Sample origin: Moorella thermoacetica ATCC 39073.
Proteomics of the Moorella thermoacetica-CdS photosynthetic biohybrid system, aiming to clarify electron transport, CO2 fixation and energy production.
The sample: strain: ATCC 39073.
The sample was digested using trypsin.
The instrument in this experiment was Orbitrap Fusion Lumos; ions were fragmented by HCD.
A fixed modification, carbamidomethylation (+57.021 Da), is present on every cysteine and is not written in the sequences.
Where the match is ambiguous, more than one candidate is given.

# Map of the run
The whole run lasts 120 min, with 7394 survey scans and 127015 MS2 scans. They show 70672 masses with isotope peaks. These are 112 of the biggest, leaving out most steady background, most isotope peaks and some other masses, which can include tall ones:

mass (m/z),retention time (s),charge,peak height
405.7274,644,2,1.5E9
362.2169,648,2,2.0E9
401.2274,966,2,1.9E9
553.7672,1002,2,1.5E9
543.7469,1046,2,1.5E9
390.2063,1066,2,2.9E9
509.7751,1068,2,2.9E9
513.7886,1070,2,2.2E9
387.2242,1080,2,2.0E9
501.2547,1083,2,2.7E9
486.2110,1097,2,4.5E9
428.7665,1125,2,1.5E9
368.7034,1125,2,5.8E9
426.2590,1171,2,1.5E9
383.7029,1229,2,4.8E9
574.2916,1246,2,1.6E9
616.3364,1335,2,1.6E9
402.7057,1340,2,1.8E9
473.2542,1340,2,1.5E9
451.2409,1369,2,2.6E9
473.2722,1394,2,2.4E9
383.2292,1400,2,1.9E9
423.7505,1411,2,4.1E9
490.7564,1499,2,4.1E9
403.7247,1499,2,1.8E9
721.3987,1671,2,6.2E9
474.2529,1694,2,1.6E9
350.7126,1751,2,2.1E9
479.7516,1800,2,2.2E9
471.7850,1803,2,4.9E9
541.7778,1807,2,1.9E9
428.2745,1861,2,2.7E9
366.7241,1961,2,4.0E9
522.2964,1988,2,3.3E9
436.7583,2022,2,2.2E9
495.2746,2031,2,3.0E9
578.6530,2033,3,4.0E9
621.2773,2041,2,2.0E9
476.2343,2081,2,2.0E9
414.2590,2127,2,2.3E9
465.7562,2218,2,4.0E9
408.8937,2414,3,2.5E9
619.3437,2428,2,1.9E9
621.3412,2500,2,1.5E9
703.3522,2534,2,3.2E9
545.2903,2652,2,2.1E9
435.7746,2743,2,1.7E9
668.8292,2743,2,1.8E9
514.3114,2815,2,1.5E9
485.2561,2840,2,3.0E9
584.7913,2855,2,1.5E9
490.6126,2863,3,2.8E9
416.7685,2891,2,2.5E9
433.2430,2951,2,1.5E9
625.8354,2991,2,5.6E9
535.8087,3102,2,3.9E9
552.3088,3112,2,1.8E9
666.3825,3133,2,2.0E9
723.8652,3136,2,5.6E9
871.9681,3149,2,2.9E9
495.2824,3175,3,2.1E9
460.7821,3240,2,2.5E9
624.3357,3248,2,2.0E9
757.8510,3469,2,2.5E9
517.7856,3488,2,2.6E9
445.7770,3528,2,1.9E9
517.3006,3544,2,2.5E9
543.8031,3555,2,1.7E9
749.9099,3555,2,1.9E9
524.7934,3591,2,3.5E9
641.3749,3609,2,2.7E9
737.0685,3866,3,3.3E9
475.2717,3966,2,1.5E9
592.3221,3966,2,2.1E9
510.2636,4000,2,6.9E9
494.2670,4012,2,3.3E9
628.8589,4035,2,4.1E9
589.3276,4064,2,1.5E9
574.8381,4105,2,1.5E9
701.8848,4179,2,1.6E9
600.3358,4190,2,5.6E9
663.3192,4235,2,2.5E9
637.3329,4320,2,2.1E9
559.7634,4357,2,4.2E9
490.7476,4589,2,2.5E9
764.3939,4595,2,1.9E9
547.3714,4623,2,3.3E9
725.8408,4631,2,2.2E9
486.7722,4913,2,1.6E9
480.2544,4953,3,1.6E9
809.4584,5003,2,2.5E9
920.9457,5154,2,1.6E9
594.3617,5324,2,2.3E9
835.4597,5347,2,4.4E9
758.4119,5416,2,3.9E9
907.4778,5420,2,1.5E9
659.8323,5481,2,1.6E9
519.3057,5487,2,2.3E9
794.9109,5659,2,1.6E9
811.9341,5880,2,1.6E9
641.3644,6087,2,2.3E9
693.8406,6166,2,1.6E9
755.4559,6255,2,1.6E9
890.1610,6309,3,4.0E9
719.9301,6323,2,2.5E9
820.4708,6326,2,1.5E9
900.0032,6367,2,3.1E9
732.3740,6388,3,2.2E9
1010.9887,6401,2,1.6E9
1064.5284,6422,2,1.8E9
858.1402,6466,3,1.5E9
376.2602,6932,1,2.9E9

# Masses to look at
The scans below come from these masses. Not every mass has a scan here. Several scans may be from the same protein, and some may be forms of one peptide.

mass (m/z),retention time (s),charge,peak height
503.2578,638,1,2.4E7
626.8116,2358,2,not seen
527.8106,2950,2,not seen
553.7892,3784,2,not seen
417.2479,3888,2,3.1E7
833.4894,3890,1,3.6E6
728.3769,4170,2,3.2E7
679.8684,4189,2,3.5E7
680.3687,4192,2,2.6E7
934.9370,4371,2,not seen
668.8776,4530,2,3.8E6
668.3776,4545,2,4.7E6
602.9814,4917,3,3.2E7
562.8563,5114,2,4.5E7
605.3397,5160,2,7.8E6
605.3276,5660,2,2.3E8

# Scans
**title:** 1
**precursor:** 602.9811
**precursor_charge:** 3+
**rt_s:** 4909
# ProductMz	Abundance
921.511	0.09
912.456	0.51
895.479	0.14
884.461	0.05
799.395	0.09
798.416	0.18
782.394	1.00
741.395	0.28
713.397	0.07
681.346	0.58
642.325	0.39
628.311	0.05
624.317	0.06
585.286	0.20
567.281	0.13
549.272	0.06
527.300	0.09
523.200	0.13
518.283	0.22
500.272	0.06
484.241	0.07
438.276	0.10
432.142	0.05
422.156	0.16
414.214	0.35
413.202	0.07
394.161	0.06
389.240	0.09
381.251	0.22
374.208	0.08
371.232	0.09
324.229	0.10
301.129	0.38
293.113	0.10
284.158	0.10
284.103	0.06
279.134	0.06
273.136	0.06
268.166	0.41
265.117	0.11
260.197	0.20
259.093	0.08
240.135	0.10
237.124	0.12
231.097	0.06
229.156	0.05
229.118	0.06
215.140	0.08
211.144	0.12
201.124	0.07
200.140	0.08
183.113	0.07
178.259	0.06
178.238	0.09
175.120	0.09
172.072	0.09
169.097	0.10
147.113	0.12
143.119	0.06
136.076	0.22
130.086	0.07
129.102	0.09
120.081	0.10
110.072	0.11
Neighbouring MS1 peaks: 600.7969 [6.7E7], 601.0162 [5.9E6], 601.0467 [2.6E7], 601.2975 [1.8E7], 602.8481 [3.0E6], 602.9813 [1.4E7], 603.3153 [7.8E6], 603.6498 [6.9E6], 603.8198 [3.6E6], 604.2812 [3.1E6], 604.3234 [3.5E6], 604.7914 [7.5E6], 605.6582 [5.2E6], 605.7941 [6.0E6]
Ions assigned:
147.113 → y1
260.197 → y2
389.240 → y3
518.283 → y4
681.346 → y5
782.394 → y6
895.479 → y7
301.129 → b2
414.214 → b3
527.300 → b4
642.325 → b5
741.395 → b6
798.416 → b7
912.456 → b8
129.102 → y1-H2O
130.086 → y1-NH3
371.232 → y3-H2O
500.272 → y4-H2O
624.317 → b5-H2O
273.136 → a2
713.397 → a6
884.461 → a8
172.072 → internal GN
201.124 → internal ID-CO
215.140 → internal IT
229.118 → internal ID
231.097 → internal EE-CO
237.124 → internal TY-CO
259.093 → internal EE
265.117 → internal TY
293.113 → internal YE
394.161 → internal TYE
422.156 → internal YEE
523.200 → internal TYEE
110.072 → H immonium
136.076 → Y immonium
Proposed peptide: YHLIDVGNITYEELK [99%]

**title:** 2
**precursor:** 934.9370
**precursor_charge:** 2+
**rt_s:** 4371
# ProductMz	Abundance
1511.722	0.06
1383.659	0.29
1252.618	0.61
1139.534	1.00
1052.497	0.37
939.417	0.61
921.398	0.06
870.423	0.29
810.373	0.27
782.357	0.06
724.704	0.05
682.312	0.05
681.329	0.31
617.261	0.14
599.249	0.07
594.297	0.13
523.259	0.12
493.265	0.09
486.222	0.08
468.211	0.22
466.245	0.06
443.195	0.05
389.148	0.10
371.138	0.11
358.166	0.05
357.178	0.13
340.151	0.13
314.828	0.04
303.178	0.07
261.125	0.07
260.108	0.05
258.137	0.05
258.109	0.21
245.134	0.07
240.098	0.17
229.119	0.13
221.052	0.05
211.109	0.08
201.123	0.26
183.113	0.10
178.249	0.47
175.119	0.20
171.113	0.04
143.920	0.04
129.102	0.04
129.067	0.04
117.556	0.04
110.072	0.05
Ions assigned:
175.119 → y1
303.178 → y2
466.245 → y3
523.259 → y4
594.297 → y5
681.329 → y6
810.373 → y7
939.417 → y8
1052.497 → y9
1139.534 → y10
1252.618 → y11
1383.659 → y12
1511.722 → y13
870.423 → y15^2
229.119 → b2
358.166 → b3
486.222 → b4
617.261 → b5
921.398 → y8-H2O
211.109 → b2-H2O
340.151 → b3-H2O
468.211 → b4-H2O
599.249 → b5-H2O
201.123 → a2
129.067 → internal AG
240.098 → internal EQ-H2O
245.134 → internal ML
258.109 → internal EQ
260.108 → internal QM
357.178 → internal VEQ
371.138 → internal EQM-H2O
389.148 → internal EQM
Proposed peptide: EVEQMLSIEESAGYQR [99%]

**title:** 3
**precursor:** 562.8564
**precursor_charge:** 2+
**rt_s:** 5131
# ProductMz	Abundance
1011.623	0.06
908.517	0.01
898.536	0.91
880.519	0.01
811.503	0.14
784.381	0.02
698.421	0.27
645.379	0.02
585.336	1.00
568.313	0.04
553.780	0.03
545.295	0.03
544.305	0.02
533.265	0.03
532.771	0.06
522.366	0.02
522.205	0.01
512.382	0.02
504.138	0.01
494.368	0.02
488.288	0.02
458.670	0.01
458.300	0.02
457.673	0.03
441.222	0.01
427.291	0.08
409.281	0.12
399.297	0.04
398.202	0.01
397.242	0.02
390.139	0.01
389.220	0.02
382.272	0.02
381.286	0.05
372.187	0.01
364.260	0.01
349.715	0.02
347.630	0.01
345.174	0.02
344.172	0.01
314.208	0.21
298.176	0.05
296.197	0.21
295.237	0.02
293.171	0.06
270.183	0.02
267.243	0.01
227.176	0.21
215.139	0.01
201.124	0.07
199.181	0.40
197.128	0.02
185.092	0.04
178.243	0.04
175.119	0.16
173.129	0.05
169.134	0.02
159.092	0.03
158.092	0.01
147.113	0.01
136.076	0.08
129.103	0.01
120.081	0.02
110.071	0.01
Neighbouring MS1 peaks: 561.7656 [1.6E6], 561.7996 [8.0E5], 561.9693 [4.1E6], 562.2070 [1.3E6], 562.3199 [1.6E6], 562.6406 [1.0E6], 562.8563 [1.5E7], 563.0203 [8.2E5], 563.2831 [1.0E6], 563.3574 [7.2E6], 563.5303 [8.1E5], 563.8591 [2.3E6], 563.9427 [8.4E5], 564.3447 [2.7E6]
Ions assigned:
175.119 → y1
488.288 → y4
585.336 → y5
293.171 → y5^2
698.421 → y6
349.715 → y6^2
811.503 → y7
898.536 → y8
1011.623 → y9
227.176 → b2
314.208 → b3
427.291 → b4
158.092 → y1-NH3
372.187 → y3-NH3
568.313 → y5-NH3
880.519 → y8-H2O
296.197 → b3-H2O
409.281 → b4-H2O
522.366 → b5-H2O
199.181 → a2
399.297 → a4
169.134 → internal PV-CO
173.129 → internal LS-CO
197.128 → internal PV
201.124 → internal LS
Proposed peptide: LLSLLPVVDR [99%]

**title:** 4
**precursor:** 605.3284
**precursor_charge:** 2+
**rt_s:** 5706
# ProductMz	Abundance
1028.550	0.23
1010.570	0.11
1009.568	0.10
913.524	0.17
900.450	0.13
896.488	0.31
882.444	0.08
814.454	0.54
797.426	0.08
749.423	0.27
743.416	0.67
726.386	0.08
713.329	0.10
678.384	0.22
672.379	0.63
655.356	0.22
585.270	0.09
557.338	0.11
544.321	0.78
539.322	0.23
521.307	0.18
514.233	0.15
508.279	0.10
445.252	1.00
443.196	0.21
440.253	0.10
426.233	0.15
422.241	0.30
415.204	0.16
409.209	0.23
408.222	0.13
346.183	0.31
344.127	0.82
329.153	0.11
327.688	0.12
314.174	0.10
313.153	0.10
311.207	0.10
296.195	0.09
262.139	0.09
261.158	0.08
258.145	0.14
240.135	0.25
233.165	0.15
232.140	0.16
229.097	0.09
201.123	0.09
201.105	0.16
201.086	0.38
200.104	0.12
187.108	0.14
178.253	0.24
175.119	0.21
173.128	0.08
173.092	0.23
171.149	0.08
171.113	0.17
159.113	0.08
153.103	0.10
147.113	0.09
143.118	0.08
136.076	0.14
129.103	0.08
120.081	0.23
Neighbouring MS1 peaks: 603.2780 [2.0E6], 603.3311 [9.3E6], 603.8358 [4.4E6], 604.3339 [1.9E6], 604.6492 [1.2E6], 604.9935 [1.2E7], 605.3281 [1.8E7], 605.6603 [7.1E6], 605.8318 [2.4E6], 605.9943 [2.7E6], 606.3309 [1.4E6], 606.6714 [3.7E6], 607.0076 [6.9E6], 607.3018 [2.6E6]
Ions assigned:
147.113 → y1
262.139 → y2
409.209 → y3
508.279 → y4
678.384 → y6
749.423 → y7
896.488 → y8
1009.568 → y9
201.086 → b2
314.174 → b3
129.103 → y1-H2O
173.092 → a2
120.081 → F immonium
1010.570 → y9 iso1
Proposed peptide: AEIFAGLVFDK [99%]

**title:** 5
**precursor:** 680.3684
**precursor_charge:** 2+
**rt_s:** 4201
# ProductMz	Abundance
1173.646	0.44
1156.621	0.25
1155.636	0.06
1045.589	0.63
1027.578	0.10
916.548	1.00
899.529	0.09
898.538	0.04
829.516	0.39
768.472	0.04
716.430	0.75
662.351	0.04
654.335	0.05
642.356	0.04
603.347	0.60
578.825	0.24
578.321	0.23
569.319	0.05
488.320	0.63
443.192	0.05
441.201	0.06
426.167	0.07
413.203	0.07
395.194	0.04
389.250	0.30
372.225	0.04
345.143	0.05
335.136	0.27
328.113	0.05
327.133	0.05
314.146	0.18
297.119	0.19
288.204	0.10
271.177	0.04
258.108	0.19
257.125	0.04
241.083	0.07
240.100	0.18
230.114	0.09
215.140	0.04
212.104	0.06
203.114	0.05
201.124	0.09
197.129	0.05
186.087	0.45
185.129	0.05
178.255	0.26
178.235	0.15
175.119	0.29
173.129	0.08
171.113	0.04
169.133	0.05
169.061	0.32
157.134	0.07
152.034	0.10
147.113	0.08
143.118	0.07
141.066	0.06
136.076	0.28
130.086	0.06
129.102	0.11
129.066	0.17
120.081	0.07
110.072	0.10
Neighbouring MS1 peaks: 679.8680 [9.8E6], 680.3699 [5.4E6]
Ions assigned:
175.119 → y1
288.204 → y2
389.250 → y3
488.320 → y4
603.347 → y5
716.430 → y6
829.516 → y7
916.548 → y8
1045.589 → y9
1173.646 → y10
186.087 → b2
314.146 → b3
443.192 → b4
271.177 → y2-NH3
372.225 → y3-NH3
898.538 → y8-H2O
899.529 → y8-NH3
1027.578 → y9-H2O
1155.636 → y10-H2O
1156.621 → y10-NH3
578.321 → y10-H2O^2
642.356 → y11-H2O^2
169.061 → b2-NH3
297.119 → b3-NH3
426.167 → b4-NH3
173.129 → internal SL-CO
197.129 → internal TI-H2O
201.124 → internal SL
215.140 → internal TI
230.114 → internal QE-CO
240.100 → internal QE-H2O
257.125 → internal QQ
258.108 → internal QE
327.133 → internal QES-H2O
345.143 → internal QES
578.825 → y10-H2O^2 iso1
Proposed peptide: GQQESLLDVTIR via the M+1 peak [99%]

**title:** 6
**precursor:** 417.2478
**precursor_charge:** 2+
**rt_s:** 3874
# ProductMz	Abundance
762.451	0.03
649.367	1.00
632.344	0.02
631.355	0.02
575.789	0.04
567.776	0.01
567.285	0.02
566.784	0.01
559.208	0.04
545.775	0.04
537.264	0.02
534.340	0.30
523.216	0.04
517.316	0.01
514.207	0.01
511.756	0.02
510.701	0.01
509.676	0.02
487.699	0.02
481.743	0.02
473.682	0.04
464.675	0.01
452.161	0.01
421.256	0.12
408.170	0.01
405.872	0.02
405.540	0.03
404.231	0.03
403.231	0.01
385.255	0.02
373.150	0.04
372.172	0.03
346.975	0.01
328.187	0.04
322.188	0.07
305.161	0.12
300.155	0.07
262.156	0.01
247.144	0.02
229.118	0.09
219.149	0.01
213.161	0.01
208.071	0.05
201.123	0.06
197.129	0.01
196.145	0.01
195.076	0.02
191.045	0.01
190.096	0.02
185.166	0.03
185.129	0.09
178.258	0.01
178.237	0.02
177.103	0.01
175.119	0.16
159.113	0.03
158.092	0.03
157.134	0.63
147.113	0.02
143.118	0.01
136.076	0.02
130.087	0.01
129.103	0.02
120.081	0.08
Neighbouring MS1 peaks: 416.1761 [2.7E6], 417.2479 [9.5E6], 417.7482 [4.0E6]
Ions assigned:
175.119 → y1
322.188 → y2
421.256 → y3
534.340 → y4
649.367 → y5
762.451 → y6
185.129 → b2
300.155 → b3
158.092 → y1-NH3
305.161 → y2-NH3
404.231 → y3-NH3
517.316 → y4-NH3
631.355 → y5-H2O
632.344 → y5-NH3
157.134 → a2
185.166 → internal LV-CO
201.123 → internal ID-CO
213.161 → internal LV
219.149 → internal VF-CO
229.118 → internal ID
247.144 → internal VF
328.187 → internal DLV
120.081 → F immonium
Proposed peptide: AIDLVFR [99%]

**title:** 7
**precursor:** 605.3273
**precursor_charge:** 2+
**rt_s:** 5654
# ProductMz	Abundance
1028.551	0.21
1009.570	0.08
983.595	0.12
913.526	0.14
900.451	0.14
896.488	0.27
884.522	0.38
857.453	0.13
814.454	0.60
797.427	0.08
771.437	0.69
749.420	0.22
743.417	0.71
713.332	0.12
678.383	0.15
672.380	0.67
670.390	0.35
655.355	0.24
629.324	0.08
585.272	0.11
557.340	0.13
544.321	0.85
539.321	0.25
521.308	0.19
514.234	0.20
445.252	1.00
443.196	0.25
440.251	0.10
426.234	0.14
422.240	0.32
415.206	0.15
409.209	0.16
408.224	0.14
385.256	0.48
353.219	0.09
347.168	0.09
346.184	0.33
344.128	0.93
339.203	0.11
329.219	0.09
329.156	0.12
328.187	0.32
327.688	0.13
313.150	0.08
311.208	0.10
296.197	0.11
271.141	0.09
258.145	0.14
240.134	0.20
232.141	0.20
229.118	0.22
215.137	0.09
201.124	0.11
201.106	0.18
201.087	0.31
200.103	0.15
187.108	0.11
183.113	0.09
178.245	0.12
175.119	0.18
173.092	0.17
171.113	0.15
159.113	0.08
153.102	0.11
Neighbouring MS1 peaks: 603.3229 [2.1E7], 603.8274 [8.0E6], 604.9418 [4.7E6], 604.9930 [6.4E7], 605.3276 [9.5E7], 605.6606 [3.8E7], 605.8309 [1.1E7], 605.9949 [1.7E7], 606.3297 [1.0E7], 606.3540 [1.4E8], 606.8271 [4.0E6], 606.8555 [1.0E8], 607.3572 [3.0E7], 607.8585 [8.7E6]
Same precursor as scan 4. Recurring here: that scan's b2, y3, y6, y7, y8 and y9.
Ions assigned:
409.209 → y3
678.383 → y6
749.420 → y7
896.488 → y8
1009.570 → y9
201.087 → b2
173.092 → a2
Proposed peptide: AEIFAGLVFDK [90%]
Probable second peptide in the scan: LGSVSIPMDVAAQVVNGR/3 at m/z 604.99, with b2 171.113, y1 175.119, y2 232.141, b3 258.145, y3 346.184, y4 445.252, y5 544.321, y6 672.380, y7 743.417, y8 814.454, b9 900.451, y9 913.526, y10 1028.551

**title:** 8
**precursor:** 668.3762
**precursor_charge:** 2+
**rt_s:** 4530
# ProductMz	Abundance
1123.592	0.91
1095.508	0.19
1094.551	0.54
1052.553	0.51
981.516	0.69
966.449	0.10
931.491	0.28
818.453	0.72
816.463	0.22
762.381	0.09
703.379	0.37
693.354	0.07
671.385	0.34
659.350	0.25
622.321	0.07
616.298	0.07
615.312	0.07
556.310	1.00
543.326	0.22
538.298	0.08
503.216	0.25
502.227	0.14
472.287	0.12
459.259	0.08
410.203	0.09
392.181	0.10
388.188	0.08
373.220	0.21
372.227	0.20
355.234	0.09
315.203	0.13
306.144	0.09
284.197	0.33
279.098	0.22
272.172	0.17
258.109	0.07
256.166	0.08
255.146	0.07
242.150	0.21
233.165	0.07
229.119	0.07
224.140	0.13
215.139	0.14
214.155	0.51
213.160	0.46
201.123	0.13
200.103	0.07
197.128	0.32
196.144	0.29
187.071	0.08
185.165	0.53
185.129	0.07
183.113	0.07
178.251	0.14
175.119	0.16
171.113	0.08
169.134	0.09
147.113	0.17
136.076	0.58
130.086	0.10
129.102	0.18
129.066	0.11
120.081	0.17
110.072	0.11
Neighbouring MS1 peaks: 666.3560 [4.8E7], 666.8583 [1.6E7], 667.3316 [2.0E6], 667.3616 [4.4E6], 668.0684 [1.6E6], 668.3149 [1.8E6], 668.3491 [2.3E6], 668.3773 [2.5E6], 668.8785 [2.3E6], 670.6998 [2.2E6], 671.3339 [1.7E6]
Ions assigned:
175.119 → y1
272.172 → y2
373.220 → y3
472.287 → y4
543.326 → y5
671.385 → y6
818.453 → y7
981.516 → y8
1052.553 → y9
1123.592 → y10
213.160 → b2
284.197 → b3
355.234 → b4
255.146 → y2-NH3
185.165 → a2
171.113 → internal AV
183.113 → internal VT-H2O
185.129 → internal LA
200.103 → internal QA
201.123 → internal VT
256.166 → internal LAA
306.144 → internal AAY
120.081 → F immonium
136.076 → Y immonium
Proposed peptide: VLAAYFQAVTPR [99%]
Probable second peptide in the scan: QIYDLFPSGPAK/2 at m/z 668.35, with y1 147.113, b2 242.150, y3 315.203, y4 372.227, y5 459.259, y6 556.310, y7 703.379, y8 816.463, y9 931.491, y10 1094.551

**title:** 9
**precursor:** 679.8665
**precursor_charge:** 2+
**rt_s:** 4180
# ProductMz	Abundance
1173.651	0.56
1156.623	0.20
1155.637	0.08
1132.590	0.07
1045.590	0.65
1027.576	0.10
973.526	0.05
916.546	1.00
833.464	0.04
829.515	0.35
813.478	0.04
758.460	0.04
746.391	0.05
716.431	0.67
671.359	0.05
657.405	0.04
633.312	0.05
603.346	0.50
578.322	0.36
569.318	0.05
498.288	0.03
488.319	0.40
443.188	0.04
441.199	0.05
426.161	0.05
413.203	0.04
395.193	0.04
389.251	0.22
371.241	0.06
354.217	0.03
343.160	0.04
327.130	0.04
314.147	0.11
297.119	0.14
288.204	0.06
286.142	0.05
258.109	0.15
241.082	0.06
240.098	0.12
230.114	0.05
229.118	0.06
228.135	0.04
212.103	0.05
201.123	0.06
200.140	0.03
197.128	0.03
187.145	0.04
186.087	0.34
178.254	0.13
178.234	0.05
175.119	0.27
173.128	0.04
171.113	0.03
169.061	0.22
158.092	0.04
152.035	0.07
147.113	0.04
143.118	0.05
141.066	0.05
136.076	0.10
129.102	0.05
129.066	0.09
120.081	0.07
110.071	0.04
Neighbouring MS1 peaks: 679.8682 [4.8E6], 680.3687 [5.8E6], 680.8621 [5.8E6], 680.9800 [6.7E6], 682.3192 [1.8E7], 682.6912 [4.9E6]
Ions assigned:
175.119 → y1
288.204 → y2
389.251 → y3
488.319 → y4
603.346 → y5
716.431 → y6
829.515 → y7
916.546 → y8
1045.590 → y9
1173.651 → y10
186.087 → b2
314.147 → b3
443.188 → b4
371.241 → y3-H2O
1027.576 → y9-H2O
1155.637 → y10-H2O
1156.623 → y10-NH3
578.322 → y10-H2O^2
169.061 → b2-NH3
297.119 → b3-NH3
426.161 → b4-NH3
158.092 → a2
671.359 → precursor-NH3^2
173.128 → internal SL-CO
201.123 → internal SL
229.118 → internal LD
230.114 → internal QE-CO
240.098 → internal QE-H2O
258.109 → internal QE
Proposed peptide: GQQESLLDVTIR [99%]

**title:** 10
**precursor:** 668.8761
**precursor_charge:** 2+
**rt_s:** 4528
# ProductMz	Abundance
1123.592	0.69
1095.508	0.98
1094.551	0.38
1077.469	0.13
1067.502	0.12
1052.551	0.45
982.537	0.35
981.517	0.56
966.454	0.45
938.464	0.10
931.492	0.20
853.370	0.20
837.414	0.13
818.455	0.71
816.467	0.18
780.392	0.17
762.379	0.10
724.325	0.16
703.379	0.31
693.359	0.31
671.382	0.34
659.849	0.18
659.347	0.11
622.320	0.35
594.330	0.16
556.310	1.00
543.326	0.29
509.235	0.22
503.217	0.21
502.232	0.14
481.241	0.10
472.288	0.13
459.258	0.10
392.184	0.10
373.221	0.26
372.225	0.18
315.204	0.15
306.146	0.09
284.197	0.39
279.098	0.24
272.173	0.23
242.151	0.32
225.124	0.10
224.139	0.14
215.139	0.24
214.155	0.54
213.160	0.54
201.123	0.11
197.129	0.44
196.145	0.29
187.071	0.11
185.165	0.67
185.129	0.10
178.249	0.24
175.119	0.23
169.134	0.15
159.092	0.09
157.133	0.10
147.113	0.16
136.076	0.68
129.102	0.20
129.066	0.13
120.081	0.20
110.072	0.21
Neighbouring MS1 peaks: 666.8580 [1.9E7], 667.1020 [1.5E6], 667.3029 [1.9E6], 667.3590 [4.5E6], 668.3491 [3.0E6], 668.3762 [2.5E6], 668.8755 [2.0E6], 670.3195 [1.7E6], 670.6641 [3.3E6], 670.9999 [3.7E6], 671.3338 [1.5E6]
Ions assigned:
175.119 → y1
272.173 → y2
373.221 → y3
472.288 → y4
543.326 → y5
671.382 → y6
818.455 → y7
981.517 → y8
1052.551 → y9
1123.592 → y10
213.160 → b2
284.197 → b3
185.165 → a2
306.146 → internal AAY
120.081 → F immonium
136.076 → Y immonium
Proposed peptide: VLAAYFQAVTPR via the M+1 peak [99%]

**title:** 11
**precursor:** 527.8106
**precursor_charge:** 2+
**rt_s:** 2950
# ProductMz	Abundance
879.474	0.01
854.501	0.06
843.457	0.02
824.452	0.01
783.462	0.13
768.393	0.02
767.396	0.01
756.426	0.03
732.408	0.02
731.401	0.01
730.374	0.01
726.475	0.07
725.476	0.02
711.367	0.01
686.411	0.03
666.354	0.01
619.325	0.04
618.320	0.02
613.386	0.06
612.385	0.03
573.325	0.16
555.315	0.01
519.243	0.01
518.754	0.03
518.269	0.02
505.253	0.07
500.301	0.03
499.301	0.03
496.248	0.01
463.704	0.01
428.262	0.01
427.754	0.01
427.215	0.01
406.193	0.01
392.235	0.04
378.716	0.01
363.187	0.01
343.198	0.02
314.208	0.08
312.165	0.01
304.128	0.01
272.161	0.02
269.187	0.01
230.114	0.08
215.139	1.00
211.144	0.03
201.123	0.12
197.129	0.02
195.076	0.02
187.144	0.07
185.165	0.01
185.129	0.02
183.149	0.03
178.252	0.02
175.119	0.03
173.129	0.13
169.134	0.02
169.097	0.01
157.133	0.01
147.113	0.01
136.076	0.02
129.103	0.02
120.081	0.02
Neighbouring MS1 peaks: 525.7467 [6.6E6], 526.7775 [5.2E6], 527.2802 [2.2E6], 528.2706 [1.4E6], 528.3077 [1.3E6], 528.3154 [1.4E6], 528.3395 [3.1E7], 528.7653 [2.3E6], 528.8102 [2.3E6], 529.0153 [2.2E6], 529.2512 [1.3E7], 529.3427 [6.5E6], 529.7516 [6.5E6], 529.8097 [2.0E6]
Ions assigned:
147.113 → y1
363.187 → y3
573.325 → y5
686.411 → y6
783.462 → y7
392.235 → y7^2
854.501 → y8
427.754 → y8^2
201.123 → b2
272.161 → b3
129.103 → y1-H2O
555.315 → y5-H2O
173.129 → a2
Proposed peptide: SLAPLPLSEK [99%]

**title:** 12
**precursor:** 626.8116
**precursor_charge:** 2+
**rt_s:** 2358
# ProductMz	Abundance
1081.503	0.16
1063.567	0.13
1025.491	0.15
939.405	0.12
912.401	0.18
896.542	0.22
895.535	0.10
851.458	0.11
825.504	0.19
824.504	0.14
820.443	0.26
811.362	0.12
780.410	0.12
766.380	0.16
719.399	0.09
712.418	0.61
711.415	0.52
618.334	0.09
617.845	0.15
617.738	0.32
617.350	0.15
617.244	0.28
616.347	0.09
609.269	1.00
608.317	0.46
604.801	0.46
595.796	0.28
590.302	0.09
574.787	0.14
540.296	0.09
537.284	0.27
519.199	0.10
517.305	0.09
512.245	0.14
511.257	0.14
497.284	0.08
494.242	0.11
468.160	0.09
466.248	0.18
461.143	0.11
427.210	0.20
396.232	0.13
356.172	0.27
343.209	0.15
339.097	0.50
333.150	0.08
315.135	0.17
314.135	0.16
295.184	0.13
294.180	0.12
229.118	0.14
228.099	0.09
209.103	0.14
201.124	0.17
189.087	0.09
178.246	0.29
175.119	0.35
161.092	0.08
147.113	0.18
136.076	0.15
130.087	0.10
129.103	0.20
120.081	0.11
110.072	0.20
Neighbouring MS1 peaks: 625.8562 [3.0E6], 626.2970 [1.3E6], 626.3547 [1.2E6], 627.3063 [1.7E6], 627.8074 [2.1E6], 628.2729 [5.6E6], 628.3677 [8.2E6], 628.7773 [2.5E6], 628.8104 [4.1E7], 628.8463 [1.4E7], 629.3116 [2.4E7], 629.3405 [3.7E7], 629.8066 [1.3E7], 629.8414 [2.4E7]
Ions assigned: no assignments
Proposed peptide: unassigned

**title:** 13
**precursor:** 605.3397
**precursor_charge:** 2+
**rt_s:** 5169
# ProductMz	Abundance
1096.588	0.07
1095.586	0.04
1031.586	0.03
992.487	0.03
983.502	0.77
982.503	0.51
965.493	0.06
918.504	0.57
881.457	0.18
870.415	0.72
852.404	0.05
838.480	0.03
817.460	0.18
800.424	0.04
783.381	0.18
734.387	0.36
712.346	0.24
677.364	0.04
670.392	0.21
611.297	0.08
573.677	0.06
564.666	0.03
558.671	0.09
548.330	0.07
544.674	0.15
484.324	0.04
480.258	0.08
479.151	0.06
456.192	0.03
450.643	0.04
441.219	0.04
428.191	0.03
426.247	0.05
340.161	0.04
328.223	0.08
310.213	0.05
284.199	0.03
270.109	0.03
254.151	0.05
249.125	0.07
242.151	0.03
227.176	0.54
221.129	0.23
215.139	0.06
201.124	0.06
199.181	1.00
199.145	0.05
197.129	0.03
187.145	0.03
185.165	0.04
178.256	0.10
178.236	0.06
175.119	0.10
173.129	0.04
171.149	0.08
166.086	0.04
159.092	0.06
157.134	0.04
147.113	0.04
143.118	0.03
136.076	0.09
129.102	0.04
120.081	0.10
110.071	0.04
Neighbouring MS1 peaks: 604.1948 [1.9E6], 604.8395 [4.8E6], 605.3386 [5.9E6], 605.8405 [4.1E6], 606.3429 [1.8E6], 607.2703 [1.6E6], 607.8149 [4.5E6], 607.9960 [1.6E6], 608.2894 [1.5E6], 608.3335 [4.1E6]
Ions assigned:
175.119 → y1
480.258 → y4
611.297 → y5
712.346 → y6
783.381 → y7
870.415 → y8
983.502 → y9
1096.588 → y10
227.176 → b2
852.404 → y8-H2O
965.493 → y9-H2O
199.181 → a2
173.129 → internal IS-CO
201.124 → internal IS
221.129 → internal FT-CO
249.125 → internal FT
120.081 → F immonium
Proposed peptide: LLISATMFTGR [99%]
Probable second peptide in the scan: IITFGEIM(+15.99)LR/2 at m/z 604.84, with b3 328.223, y5 677.364, y6 734.387, y7 881.457, y8 982.503, y9 1095.586

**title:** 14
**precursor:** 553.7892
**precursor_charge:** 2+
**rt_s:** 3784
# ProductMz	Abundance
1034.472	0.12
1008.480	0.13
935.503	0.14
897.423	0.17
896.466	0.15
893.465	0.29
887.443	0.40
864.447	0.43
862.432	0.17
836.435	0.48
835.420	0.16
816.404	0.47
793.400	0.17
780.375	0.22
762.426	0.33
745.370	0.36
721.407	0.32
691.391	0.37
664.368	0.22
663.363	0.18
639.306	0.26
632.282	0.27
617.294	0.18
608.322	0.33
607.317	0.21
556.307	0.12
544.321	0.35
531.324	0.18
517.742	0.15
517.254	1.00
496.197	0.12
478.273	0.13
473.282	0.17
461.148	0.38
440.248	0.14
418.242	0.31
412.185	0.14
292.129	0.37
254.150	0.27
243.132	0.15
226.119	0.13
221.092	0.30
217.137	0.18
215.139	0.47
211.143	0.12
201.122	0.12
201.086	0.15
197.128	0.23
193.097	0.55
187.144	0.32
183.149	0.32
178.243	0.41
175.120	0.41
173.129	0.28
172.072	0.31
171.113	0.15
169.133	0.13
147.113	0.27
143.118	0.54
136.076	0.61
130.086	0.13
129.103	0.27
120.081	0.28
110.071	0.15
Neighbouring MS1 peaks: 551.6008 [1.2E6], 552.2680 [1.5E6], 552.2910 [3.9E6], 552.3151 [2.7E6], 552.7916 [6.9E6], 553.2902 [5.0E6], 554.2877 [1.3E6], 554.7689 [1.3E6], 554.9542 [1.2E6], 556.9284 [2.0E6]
Ions assigned:
175.120 → y1
478.273 → y4
607.317 → y5
835.420 → y7
172.072 → b2
120.081 → F immonium
608.322 → y5 iso1
Proposed peptide: GNVDIEVFGR via the M+1 peak [70%]

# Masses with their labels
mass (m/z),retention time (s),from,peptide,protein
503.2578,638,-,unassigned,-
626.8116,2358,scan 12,unassigned,-
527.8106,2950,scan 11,SLAPLPLSEK,K+ transporter Trk (Q2RHN3)
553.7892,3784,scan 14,GNVDIEVFGR via the M+1 peak (uncertain),"K+ transporter Trk (Q2RHN3), if the peptide is right"
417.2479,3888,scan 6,AIDLVFR,Transposase (Q2RGS0)
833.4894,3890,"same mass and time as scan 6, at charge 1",AIDLVFR,Transposase (Q2RGS0)
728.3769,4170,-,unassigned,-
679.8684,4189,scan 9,GQQESLLDVTIR,Transposase (Q2RGS0)
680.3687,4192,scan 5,GQQESLLDVTIR via the M+1 peak,Transposase (Q2RGS0)
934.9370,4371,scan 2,EVEQMLSIEESAGYQR,Transposase (Q2RGS0)
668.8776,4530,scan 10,VLAAYFQAVTPR via the M+1 peak,K+ transporter Trk (Q2RHN3)
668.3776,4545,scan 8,VLAAYFQAVTPR,K+ transporter Trk (Q2RHN3)
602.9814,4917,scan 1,YHLIDVGNITYEELK,Transposase (Q2RGS0)
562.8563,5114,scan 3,LLSLLPVVDR,Transposase (Q2RGS0)
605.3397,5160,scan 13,LLISATMFTGR,K+ transporter Trk (Q2RHN3)
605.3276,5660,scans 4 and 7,AEIFAGLVFDK,Transposase (Q2RGS0)

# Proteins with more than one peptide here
- Scans 1, 2, 3, 4, 5, 6, 7 and 9: 6 peptides of Transposase (Moth_2074, Q2RGS0). These scans cover residues 129-143, 150-159, 194-204, 206-228 and 253-264 of its 310 residues.
- Scans 8, 10, 11 and 13: 3 peptides of K+ transporter Trk (Moth_1755, Q2RHN3). These scans cover residues 252-273 and 403-413 of its 443 residues. Scan 14 may belong here too.